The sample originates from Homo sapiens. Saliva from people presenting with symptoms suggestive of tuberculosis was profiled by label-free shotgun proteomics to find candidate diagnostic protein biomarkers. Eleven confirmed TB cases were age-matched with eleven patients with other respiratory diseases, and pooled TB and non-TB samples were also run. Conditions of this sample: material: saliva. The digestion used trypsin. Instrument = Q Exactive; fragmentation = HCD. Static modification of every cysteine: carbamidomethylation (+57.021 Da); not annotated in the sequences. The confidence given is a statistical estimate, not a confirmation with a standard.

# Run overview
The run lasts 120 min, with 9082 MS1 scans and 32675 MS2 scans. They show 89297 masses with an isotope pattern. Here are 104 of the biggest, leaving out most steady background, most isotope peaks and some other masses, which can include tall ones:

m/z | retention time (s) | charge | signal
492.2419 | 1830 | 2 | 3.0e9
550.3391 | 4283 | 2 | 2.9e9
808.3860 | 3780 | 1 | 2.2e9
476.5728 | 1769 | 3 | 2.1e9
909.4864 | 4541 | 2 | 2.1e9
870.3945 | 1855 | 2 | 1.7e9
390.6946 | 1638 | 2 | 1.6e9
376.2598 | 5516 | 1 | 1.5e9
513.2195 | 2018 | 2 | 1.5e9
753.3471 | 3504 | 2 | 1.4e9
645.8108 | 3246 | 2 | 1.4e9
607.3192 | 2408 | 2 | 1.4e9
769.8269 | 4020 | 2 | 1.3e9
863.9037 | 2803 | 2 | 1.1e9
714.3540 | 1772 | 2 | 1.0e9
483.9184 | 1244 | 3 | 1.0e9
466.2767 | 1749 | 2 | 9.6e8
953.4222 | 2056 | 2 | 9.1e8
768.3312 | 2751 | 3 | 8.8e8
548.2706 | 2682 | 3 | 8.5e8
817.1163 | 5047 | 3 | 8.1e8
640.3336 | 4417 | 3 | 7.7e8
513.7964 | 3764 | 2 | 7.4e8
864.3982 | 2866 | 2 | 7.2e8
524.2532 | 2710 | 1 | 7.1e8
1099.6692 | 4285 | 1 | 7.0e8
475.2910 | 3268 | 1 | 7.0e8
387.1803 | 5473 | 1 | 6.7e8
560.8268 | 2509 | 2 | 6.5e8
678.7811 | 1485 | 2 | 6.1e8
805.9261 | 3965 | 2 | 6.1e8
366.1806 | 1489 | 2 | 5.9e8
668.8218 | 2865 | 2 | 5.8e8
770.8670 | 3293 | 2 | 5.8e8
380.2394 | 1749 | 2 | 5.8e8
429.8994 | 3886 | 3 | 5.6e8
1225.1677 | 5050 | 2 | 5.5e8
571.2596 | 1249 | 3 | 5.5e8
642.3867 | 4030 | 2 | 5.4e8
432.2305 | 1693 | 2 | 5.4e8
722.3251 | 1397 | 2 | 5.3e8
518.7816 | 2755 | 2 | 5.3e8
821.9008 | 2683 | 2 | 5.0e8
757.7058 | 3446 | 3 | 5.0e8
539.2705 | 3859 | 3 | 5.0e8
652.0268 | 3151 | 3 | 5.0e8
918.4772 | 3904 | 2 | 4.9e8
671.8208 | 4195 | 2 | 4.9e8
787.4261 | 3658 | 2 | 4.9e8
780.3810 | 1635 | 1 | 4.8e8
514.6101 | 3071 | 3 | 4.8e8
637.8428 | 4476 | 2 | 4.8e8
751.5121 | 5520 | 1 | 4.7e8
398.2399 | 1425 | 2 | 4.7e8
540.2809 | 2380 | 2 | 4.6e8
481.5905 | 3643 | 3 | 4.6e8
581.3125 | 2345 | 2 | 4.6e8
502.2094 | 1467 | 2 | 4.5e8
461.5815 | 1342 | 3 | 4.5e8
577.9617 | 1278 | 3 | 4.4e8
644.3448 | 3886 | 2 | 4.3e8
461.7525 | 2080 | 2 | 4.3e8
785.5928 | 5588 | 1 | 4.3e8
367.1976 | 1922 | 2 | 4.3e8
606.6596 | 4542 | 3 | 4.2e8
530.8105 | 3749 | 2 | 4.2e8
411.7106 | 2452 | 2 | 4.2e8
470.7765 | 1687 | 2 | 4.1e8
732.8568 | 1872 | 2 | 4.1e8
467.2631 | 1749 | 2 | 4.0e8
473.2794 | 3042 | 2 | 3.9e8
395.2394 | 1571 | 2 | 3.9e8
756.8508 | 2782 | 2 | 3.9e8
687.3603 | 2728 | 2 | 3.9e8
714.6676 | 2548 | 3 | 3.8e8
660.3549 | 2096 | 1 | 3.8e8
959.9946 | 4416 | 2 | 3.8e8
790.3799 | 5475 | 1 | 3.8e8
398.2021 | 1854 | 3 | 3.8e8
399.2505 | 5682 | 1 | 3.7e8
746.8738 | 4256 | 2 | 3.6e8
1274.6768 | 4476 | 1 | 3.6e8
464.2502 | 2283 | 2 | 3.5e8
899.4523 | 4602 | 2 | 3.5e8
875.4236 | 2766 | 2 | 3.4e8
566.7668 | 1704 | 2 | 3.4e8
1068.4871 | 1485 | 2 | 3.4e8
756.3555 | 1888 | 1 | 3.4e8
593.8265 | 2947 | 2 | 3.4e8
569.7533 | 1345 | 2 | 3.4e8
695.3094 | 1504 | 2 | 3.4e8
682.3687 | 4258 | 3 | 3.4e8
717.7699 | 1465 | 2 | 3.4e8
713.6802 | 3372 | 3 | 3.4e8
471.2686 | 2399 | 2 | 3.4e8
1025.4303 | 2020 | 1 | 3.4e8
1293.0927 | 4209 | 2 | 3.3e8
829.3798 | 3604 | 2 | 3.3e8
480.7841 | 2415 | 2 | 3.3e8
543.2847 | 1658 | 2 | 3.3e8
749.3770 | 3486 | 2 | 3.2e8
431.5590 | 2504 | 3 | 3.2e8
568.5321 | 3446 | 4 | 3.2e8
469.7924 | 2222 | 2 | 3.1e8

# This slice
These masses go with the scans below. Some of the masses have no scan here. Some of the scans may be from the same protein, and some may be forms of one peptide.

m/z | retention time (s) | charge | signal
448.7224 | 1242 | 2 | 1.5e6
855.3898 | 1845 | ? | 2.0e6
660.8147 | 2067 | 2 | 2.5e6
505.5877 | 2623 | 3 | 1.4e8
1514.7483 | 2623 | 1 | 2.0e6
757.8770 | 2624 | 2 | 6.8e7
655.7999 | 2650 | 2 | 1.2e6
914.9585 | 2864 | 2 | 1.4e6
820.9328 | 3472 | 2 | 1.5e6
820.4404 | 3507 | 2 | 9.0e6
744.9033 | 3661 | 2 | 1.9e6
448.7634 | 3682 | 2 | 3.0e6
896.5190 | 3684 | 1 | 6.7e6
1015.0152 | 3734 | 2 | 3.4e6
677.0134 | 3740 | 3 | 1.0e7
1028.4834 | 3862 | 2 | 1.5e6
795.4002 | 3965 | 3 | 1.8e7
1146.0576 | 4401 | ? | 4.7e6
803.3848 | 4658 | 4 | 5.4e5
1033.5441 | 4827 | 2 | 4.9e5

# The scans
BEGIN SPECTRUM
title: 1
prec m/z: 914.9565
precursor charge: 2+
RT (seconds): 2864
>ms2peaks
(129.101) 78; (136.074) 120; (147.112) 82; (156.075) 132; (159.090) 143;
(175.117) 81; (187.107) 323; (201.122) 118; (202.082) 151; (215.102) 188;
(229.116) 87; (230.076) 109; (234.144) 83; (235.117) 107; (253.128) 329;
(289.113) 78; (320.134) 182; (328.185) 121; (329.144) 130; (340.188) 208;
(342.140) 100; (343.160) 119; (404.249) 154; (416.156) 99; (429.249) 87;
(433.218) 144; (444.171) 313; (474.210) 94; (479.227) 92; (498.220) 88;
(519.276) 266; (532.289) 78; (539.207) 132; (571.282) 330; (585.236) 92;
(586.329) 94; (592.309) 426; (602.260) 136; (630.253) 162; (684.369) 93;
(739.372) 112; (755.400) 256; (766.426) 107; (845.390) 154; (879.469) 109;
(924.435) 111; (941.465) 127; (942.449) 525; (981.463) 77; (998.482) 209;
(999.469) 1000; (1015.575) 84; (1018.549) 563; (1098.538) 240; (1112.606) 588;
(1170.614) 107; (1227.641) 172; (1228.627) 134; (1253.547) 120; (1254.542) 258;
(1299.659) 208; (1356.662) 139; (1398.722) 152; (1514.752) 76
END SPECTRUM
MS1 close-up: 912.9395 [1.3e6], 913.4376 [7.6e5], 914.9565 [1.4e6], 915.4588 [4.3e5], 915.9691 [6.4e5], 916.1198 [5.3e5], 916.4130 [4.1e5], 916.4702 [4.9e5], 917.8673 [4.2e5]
Likeliest peptide: ISNSAEDPFIAIHAESK
ID confidence: 99%
From: Alpha-amylase 1A (AMY1A, P0DUB6) (or a close relative)
Annotation: 1112.606 [y10], 571.282 [y5], 755.400 [y7], 1227.641 [y11], 1356.662 [y12], 201.122 [b2], 684.369 [y6], 1015.575 [y9], 234.144 [y2], 147.112 [y1], 129.101 [y1-H2O], 1514.752 [y14]

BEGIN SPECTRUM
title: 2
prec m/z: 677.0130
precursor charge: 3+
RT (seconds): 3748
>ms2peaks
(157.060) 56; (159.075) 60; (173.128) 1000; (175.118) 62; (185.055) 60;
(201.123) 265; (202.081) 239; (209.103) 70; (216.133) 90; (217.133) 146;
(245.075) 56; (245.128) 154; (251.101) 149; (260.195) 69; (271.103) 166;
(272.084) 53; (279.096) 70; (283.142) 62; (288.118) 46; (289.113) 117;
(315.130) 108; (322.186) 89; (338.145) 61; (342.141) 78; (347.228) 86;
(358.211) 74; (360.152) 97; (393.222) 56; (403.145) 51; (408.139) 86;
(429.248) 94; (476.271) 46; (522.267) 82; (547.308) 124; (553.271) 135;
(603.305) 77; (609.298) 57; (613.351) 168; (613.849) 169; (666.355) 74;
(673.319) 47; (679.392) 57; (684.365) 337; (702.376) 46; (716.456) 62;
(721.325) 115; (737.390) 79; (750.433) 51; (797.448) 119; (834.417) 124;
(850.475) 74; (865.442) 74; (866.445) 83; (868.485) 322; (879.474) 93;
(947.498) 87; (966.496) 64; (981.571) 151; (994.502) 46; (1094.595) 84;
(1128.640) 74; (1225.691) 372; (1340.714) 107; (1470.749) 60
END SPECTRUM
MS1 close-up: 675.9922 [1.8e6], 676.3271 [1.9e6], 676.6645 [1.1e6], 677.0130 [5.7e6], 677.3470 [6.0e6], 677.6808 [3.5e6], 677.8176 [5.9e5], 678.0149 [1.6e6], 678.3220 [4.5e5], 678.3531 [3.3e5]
Likeliest peptide: SISNSAEDPFIAIHAESKL
ID confidence: 99%
From: Alpha-amylase 1A (AMY1A, P0DUB6) (or a close relative)
Annotation: 173.128 [a2], 1225.691 [y11], 684.365 [y6], 868.485 [y8], 201.123 [b2], 202.081 [internal SN], 613.849 [y11^2 isotope], 613.351 [y11^2], 271.103 [internal SNS-H2O], 245.128 [internal PF], 981.571 [y9], 217.133 [internal PF-CO], 547.308 [y5], 797.448 [y7], 289.113 [internal SNS], 1340.714 [y12], 360.152 [internal DPF], 429.248 [internal PFIA], 216.133 [internal SK], 322.186 [internal AIH], 347.228 [y3], 358.211 [internal PFI], 1128.640 [y10], 666.355 [y6-H2O], 850.475 [y8-H2O], 209.103 [internal HA], 260.195 [y2], 338.145 [internal HAE], 159.075 [internal SA], 679.392 [internal PFIAIH], 393.222 [internal AIHA], 245.075 [internal ED], 403.145 [internal SAED], 476.271 [y4], 288.118 [internal SAE]

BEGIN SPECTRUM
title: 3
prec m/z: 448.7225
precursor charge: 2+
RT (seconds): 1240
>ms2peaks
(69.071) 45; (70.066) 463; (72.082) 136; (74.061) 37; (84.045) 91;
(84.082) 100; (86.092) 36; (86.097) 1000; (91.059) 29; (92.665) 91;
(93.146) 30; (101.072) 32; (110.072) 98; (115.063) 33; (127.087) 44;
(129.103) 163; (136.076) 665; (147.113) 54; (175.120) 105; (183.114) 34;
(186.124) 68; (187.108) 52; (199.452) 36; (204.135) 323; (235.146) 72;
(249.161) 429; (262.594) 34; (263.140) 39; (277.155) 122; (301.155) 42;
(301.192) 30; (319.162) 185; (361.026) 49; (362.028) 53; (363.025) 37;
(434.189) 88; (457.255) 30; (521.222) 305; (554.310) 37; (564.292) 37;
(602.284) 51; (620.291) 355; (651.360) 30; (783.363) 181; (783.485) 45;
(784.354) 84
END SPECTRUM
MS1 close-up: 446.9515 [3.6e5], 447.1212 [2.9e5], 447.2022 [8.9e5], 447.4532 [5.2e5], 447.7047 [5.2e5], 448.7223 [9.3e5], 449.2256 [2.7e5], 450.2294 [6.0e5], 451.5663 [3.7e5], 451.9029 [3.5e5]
Likeliest peptide: IYVSDDGK
ID confidence: 99%
From: Alpha-amylase 1A (AMY1A, P0DUB6) (or a close relative)
Annotation: 86.097 [L/I immonium], 136.076 [Y immonium], 249.161 [a2], 620.291 [y6], 204.135 [y2], 521.222 [y5], 319.162 [y3], 129.103 [y1-H2O], 72.082 [V immonium], 277.155 [b2], 84.082 [K-NH3 immonium], 434.189 [y4], 235.146 [internal YV-CO], 186.124 [y2-H2O], 147.113 [y1], 187.108 [y2-NH3], 602.284 [y6-H2O], 301.155 [y3-H2O], 263.140 [internal YV]

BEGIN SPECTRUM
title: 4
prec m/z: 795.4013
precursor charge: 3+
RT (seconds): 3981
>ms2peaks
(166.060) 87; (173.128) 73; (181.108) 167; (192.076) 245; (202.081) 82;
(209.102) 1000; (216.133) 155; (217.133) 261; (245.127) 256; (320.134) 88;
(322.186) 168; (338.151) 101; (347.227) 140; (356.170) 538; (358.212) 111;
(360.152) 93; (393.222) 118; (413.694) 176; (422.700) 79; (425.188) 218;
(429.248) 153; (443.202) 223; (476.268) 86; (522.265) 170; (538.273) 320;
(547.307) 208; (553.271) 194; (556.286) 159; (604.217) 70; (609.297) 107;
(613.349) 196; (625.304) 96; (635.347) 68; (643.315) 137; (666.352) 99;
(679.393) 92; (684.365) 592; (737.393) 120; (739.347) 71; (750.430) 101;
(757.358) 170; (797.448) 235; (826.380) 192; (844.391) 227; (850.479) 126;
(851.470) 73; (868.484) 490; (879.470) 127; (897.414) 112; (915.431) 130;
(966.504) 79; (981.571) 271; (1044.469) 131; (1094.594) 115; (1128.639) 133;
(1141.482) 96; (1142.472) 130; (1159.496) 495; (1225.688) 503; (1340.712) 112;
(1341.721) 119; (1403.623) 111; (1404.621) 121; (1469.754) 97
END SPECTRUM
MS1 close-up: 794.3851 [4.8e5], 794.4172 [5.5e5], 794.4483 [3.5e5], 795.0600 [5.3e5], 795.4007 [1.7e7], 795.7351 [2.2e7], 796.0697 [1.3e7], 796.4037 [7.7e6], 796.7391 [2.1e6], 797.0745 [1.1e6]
Compared with scan 2, this peptide measures about 355.16 Da heavier. The peaks in common include that scan's y6, y7, y8, y9, y10, y11, y11^2 and y12. Shifted by that mass: that scan's b2 to 556.286 (b5 here).
Likeliest peptide: AHFSISNSAEDPFIAIHAESKL
ID confidence: 99%
From: Alpha-amylase 1A (AMY1A, P0DUB6) (or a close relative)
Annotation: 209.102 [b2], 684.365 [y6], 356.170 [b3], 1225.688 [y11], 1159.496 [b11], 868.484 [y8], 538.273 [b5-H2O], 981.571 [y9], 217.133 [internal PF-CO], 245.127 [internal PF], 797.448 [y7], 844.391 [b8], 443.202 [b4], 425.188 [b4-H2O], 547.307 [y5], 613.349 [y11^2], 826.380 [b8-H2O], 413.694 [b8-H2O^2], 757.358 [b7], 322.186 [internal AIH], 181.108 [a2], 556.286 [b5], 216.133 [internal SK], 429.248 [internal PFIA], 347.227 [y3], 643.315 [b6], 1128.639 [y10], 1044.469 [b10], 915.431 [b9], 1142.472 [b11-NH3], 850.479 [y8-H2O], 1404.621 [b13 isotope], 1341.721 [y12 isotope], 393.222 [internal AIHA], 897.414 [b9-H2O], 1340.712 [y12], 1403.623 [b13], 358.212 [internal PFI], 666.352 [y6-H2O], 1469.754 [y13], 625.304 [b6-H2O], 1141.482 [b11-H2O], 360.152 [internal DPF], 679.393 [internal PFIAIH], 476.268 [y4], 202.081 [internal SN], 422.700 [b8^2], 739.347 [b7-H2O]

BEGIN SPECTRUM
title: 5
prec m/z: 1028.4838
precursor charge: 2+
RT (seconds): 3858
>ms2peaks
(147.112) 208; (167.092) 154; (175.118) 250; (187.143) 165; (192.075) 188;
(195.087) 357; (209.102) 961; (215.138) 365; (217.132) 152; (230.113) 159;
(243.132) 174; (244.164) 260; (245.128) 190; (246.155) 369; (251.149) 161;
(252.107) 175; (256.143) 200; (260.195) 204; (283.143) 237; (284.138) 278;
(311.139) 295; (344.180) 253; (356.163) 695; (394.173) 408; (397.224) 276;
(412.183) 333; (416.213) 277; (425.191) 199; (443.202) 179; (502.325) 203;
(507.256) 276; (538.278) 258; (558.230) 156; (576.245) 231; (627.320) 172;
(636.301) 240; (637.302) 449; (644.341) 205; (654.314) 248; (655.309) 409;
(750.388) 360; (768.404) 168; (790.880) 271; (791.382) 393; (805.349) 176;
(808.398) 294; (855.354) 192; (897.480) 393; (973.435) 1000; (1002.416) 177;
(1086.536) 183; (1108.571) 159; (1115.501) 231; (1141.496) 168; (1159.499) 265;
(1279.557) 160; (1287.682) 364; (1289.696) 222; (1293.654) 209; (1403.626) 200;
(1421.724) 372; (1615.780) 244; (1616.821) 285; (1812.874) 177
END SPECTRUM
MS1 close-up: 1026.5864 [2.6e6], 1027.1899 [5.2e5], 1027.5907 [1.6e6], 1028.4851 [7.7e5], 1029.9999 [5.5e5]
Compared with scan 4, the neutral mass is about 328.23 Da lighter. The peaks in common include that scan's b2, b4, b11 and b13. Moved by the same mass: scan 4's y11 to 897.480 (y8 here).
Likeliest peptide: AHFSISNSAEDPFIAIHAE
ID confidence: 85%
Other contenders: other (15%)
From: Alpha-amylase 1A (AMY1A, P0DUB6) (or a close relative)
Annotation: 209.102 [b2], 897.480 [y8], 1159.499 [b11], 538.278 [b5-H2O], 1403.626 [b13], 425.191 [b4-H2O], 443.202 [b4], 1141.496 [b11-H2O]

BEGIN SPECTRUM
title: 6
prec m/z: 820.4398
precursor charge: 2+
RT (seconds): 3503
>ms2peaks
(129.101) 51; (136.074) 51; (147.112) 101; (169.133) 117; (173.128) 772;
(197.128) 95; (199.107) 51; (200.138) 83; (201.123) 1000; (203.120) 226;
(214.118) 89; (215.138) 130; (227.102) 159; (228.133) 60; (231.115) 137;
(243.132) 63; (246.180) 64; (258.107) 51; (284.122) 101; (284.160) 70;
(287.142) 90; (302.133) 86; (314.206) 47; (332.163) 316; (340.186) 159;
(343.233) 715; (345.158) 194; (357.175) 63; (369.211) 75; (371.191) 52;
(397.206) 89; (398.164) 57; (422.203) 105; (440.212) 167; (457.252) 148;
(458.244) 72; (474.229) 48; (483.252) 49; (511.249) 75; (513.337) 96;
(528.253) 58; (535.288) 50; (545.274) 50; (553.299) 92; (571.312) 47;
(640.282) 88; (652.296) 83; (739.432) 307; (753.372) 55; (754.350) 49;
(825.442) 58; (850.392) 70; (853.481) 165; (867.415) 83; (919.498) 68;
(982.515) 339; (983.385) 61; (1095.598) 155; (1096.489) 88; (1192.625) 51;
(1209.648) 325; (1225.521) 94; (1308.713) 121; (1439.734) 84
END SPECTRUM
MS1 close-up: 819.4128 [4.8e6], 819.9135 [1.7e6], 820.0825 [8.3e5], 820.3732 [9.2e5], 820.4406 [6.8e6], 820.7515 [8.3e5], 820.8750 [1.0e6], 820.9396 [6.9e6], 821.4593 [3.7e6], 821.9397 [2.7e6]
Likeliest peptide: TVMVNIENPEGIPVK
ID confidence: 99%
From: Complement C3 (C3, P01024)
Annotation: 201.123 [b2], 173.128 [a2], 343.233 [y3], 982.515 [y9], 1209.648 [y11], 332.163 [b3], 739.432 [y7], 203.120 [internal VM-CO], 345.158 [internal MVN], 853.481 [y8], 227.102 [internal PE], 1095.598 [y10], 231.115 [internal VM], 215.138 [internal IE-CO], 1308.713 [y12], 169.133 [internal PV-CO], 284.122 [internal PEG], 147.112 [y1], 513.337 [y5], 197.128 [internal PV], 214.118 [internal VN], 397.206 [internal PEGI], 200.138 [internal NI-CO], 458.244 [internal MVNI], 246.180 [y2], 357.175 [internal NIE], 243.132 [internal IE], 228.133 [internal NI], 528.253 [b5-NH3], 398.164 [internal NPEG], 129.101 [y1-H2O], 1192.625 [y11-NH3], 199.107 [internal PE-CO], 545.274 [b5], 483.252 [y9-NH3^2]

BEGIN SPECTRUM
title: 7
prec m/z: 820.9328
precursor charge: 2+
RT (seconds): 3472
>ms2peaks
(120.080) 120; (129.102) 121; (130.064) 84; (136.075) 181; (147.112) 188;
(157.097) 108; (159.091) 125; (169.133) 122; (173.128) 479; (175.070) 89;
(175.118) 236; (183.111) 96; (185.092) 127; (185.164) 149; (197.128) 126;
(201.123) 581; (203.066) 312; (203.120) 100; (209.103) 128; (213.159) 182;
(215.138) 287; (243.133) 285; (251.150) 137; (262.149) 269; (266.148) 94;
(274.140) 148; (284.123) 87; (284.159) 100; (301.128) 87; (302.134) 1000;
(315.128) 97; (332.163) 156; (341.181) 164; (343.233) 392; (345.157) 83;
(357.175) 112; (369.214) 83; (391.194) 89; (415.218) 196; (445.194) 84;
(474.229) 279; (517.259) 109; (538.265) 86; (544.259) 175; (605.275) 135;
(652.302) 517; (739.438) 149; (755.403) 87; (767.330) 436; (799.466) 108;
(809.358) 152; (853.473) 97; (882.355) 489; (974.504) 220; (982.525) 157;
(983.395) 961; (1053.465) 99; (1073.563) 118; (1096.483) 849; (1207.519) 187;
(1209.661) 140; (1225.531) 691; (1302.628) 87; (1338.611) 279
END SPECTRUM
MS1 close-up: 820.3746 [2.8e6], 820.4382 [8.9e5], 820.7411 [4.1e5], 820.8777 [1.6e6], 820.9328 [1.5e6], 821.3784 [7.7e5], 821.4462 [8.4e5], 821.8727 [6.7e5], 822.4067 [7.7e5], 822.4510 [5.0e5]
Against scan 6, this peptide measures about 0.99 Da heavier. The peaks in common include that scan's b2, b3, y1, y3, y7, y8 and y9.
Likeliest peptide: TVMVN[+0.9840]IENPEGIPVK
ID confidence: 60%
Other contenders: TVMVNIENPEGIPVK isolated at M+1 (25%); other (15%)
The extra dalton could be deamidation or an isotope peak.
From: Complement C3 (C3, P01024)
Annotation (first sequence): 201.123 [b2], 173.128 [a2], 343.233 [y3], 147.112 [y1], 982.525 [y9], 332.163 [b3], 739.438 [y7], 129.102 [y1-H2O], 853.473 [y8], 183.111 [b2-H2O]

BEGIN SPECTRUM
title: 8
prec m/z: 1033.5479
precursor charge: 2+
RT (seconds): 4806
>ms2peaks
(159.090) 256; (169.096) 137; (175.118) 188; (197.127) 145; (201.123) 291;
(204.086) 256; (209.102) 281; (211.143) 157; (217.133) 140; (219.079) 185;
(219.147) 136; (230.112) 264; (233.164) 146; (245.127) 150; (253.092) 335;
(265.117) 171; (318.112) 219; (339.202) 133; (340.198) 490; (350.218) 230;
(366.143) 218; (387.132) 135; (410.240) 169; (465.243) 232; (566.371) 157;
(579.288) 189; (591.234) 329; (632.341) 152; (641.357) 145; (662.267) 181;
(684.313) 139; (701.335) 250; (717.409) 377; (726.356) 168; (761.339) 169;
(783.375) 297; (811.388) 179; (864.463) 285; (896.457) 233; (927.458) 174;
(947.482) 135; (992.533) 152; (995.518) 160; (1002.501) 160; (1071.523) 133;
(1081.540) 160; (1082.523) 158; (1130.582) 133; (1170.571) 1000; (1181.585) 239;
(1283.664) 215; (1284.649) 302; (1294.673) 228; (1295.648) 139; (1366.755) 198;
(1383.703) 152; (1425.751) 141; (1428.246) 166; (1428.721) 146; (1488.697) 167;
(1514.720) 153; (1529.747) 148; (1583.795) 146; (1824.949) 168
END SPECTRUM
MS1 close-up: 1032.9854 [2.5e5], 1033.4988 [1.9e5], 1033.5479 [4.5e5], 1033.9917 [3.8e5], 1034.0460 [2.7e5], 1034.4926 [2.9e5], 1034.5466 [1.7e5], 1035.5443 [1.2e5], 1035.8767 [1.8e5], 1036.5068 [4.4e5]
Likeliest peptide: VIHDNFGIVEGLMTTVHAI
ID confidence: 90%
From: Glyceraldehyde-3-phosphate dehydrogenase (GAPDH, P04406)
Annotation: 340.198 [y3], 783.375 [b7], 1181.585 [b11], 896.457 [b8], 465.243 [b4], 350.218 [b3], 1294.673 [b12], 579.288 [b5], 927.458 [y17^2], 726.356 [b6], 995.518 [b9], 1583.795 [y15-H2O], 641.357 [y6]

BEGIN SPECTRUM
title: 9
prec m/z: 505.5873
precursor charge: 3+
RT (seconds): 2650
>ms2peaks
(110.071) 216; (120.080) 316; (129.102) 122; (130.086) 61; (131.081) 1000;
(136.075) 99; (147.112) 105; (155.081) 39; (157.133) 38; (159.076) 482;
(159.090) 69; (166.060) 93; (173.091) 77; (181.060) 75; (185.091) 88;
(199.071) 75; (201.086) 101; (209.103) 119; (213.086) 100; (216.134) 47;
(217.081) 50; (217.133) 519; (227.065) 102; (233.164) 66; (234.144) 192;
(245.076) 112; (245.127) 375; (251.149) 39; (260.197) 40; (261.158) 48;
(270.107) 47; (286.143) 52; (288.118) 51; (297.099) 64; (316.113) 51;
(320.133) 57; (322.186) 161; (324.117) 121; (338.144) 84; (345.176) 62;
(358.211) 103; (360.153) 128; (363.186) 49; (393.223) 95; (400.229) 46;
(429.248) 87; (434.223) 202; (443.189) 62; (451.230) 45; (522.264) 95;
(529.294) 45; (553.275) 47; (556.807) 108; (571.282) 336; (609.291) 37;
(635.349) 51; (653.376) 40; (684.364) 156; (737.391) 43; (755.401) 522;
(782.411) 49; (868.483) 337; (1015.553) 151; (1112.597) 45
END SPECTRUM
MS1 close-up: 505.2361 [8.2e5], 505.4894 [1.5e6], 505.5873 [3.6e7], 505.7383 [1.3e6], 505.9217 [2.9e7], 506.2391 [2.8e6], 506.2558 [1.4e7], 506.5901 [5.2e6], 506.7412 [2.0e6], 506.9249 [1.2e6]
Against scan 1, this peptide measures about 314.16 Da lighter. Recurring here: that scan's y1, y2, y5, y6, y7, y9 and y10.
Likeliest peptide: SAEDPFIAIHAESK
ID confidence: 99%
From: Alpha-amylase 1A (AMY1A, P0DUB6) (or a close relative)
Annotation: 131.081 [a2], 755.401 [y7], 217.133 [internal PF-CO], 159.076 [b2], 245.127 [internal PF], 868.483 [y8], 571.282 [y5], 120.080 [F immonium], 110.071 [H immonium], 434.223 [y4], 234.144 [y2], 322.186 [internal AIH], 684.364 [y6], 1015.553 [y9], 360.153 [internal DPF], 129.102 [y1-H2O], 209.103 [y4-NH3^2], 245.076 [internal ED], 556.807 [y10^2], 147.112 [y1], 358.211 [internal PFI], 227.065 [internal ED-H2O], 201.086 [internal AE], 213.086 [internal DP], 393.223 [internal AIHA], 185.091 [internal DP-CO], 429.248 [internal PFIA], 338.144 [internal HAE], 173.091 [y3-H2O^2], 199.071 [internal ES-H2O], 233.164 [internal FI-CO], 345.176 [y3-H2O], 130.086 [y1-NH3], 320.133 [internal HAE-H2O], 286.143 [y5^2], 288.118 [b3], 316.113 [internal AED], 217.081 [internal ES], 363.186 [y3], 261.158 [internal FI], 270.107 [b3-H2O], 553.275 [y5-H2O], 216.134 [y2-H2O], 451.230 [internal IHAE], 1112.597 [y10], 737.391 [y7-H2O], 251.149 [internal IH]

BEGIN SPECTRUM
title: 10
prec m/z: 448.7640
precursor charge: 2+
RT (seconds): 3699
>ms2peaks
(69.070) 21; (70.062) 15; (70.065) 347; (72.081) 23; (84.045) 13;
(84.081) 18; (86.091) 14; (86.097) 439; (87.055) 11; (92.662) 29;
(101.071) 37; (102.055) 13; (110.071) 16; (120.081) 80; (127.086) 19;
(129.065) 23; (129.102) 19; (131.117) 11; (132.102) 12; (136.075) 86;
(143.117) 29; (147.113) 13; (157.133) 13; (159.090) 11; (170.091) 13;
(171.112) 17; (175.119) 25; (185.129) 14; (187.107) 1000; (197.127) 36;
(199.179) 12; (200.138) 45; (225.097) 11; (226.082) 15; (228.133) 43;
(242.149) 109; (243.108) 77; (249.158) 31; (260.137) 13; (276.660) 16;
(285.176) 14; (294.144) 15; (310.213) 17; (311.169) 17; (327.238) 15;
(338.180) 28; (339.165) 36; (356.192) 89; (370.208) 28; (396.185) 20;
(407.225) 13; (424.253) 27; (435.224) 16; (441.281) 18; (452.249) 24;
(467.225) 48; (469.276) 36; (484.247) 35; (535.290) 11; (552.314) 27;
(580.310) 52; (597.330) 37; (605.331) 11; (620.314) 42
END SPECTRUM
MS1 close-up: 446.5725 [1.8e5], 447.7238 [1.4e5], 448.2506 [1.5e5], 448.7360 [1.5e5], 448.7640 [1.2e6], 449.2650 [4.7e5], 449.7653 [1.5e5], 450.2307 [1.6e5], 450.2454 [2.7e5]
Likeliest peptide: GALQNIIPA
ID confidence: 98%
From: Glyceraldehyde-3-phosphate dehydrogenase (GAPDH, P04406)
Annotation: 187.107 [y2], 86.097 [L/I immonium], 70.065 [P immonium], 242.149 [b3], 356.192 [internal LQN], 243.108 [internal QN], 580.310 [b6-NH3], 467.225 [b5-NH3], 200.138 [internal NI-CO], 228.133 [internal NI], 101.071 [a2], 597.330 [b6], 469.276 [internal LQNI], 484.247 [b5], 370.208 [b4], 129.065 [b2], 185.129 [internal AL], 157.133 [internal AL-CO], 84.045 [Q-NH3 immonium], 87.055 [N immonium]

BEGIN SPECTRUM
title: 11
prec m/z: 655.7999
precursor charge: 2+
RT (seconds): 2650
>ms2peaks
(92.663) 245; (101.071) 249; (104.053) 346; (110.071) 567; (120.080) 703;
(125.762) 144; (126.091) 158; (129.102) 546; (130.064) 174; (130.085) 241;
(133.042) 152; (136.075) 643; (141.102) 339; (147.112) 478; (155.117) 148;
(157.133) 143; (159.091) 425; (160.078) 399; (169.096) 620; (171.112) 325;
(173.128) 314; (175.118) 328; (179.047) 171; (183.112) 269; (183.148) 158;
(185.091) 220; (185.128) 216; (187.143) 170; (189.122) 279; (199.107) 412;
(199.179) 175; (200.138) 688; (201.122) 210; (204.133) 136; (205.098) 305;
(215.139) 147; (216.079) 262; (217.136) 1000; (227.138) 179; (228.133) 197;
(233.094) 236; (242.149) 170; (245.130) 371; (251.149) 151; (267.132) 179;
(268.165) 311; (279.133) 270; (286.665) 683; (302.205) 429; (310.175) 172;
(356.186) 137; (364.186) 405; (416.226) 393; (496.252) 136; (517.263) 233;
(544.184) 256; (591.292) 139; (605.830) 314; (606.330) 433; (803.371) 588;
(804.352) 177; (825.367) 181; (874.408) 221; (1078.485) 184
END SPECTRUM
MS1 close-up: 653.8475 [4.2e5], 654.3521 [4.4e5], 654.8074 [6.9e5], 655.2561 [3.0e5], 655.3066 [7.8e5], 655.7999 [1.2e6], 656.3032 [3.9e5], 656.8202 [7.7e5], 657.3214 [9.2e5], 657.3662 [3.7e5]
Likeliest peptide: MTGFAPDTDDLK
ID confidence: 85%
Other contenders: other (15%)
From: Complement C3 (C3, P01024)
Annotation: 120.080 [F immonium], 803.371 [y7], 129.102 [y1-H2O], 147.112 [y1], 104.053 [M immonium], 205.098 [a2], 130.085 [y1-NH3], 233.094 [b2], 874.408 [y8], 1078.485 [y10], 591.292 [y5]

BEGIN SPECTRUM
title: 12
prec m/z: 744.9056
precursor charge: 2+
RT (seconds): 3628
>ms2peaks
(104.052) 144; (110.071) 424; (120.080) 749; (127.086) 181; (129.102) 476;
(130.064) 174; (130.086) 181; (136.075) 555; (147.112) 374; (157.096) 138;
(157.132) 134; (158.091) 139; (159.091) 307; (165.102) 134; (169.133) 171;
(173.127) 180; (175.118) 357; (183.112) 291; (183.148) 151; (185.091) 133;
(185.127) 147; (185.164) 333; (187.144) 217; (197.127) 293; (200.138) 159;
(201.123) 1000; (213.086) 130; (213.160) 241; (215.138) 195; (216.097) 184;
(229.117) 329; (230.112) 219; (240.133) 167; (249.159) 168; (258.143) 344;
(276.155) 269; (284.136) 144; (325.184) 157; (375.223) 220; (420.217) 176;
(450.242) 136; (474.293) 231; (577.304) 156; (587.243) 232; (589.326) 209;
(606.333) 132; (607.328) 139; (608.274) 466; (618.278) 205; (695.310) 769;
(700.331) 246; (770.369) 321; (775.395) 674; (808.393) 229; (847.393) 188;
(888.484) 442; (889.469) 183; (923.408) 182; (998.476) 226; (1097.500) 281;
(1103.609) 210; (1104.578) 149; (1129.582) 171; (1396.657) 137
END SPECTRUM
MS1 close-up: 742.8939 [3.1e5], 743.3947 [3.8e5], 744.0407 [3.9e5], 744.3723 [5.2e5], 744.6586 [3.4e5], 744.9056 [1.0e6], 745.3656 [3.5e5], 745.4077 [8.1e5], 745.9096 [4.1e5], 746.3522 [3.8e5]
Likeliest peptide: LTQSK[+43.0058]IWDVVEK
ID confidence: 90%
From: Complement C3 (C3, P01024)
Annotation: 775.395 [y6], 129.102 [y1-H2O], 888.484 [y7], 147.112 [y1], 258.143 [y2-H2O], 159.091 [W immonium], 197.127 [b2-H2O], 276.155 [y2], 474.293 [y4], 375.223 [y3], 187.144 [a2], 215.138 [b2], 130.086 [y1-NH3], 1129.582 [y9-NH3], 325.184 [b3-H2O], 607.328 [b10^2]

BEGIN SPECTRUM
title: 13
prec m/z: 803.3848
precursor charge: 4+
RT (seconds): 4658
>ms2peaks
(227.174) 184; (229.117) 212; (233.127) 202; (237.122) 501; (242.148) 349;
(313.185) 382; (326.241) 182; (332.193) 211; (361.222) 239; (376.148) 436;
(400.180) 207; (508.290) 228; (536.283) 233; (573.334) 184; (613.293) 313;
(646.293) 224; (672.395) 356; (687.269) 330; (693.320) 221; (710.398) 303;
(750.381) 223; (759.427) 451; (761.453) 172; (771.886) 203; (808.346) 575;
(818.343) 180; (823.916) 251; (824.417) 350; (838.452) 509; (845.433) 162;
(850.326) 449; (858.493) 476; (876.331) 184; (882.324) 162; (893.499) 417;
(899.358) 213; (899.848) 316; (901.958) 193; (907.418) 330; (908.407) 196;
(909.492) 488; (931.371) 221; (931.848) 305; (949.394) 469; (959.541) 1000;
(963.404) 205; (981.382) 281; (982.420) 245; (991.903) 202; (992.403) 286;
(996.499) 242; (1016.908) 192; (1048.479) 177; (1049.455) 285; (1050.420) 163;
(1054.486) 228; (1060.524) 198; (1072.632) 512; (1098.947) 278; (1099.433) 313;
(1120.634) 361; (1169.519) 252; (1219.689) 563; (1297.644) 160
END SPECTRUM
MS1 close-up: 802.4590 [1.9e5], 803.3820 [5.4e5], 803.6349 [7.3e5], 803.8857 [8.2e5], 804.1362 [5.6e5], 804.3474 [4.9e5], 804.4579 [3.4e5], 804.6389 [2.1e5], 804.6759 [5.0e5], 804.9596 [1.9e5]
Likeliest peptide: unknown

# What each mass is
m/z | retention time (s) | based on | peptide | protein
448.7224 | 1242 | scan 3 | IYVSDDGK | AMY1A (or a close relative)
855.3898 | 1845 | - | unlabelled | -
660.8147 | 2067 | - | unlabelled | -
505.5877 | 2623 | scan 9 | SAEDPFIAIHAESK | AMY1A (or a close relative)
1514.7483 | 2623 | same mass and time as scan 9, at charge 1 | SAEDPFIAIHAESK | AMY1A (or a close relative)
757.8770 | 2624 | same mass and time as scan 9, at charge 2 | SAEDPFIAIHAESK | AMY1A (or a close relative)
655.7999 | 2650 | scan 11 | MTGFAPDTDDLK | C3
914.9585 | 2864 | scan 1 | ISNSAEDPFIAIHAESK | AMY1A (or a close relative)
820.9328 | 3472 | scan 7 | TVMVN[+0.9840]IENPEGIPVK (uncertain) | C3
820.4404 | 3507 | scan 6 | TVMVNIENPEGIPVK | C3
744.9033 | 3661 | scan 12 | LTQSK[+43.0058]IWDVVEK | C3
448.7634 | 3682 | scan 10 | GALQNIIPA | GAPDH
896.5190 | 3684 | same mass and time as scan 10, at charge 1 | GALQNIIPA | GAPDH
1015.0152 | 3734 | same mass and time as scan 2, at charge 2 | SISNSAEDPFIAIHAESKL | AMY1A (or a close relative)
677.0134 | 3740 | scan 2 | SISNSAEDPFIAIHAESKL | AMY1A (or a close relative)
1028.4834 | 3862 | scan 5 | AHFSISNSAEDPFIAIHAE | AMY1A (or a close relative)
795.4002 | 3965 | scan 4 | AHFSISNSAEDPFIAIHAESKL | AMY1A (or a close relative)
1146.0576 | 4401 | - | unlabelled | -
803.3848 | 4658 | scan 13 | unlabelled | -
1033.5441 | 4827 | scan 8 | VIHDNFGIVEGLMTTVHAI | GAPDH

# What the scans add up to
- Scans 1, 2, 3, 4, 5 and 9: 6 peptides of Alpha-amylase 1A (AMY1A, P0DUB6). These scans cover residues 482-511 of its 511 residues. Each could also come from a close relative.
- Scans 6, 7, 11 and 12: 3 peptides of Complement C3 (C3, P01024). These scans cover residues 162-176, 611-622 and 1408-1419 of its 1663 residues.
- Scans 8 and 10: 2 peptides of Glyceraldehyde-3-phosphate dehydrogenase (GAPDH, P04406). These scans cover residues 163-181 and 201-209 of its 335 residues.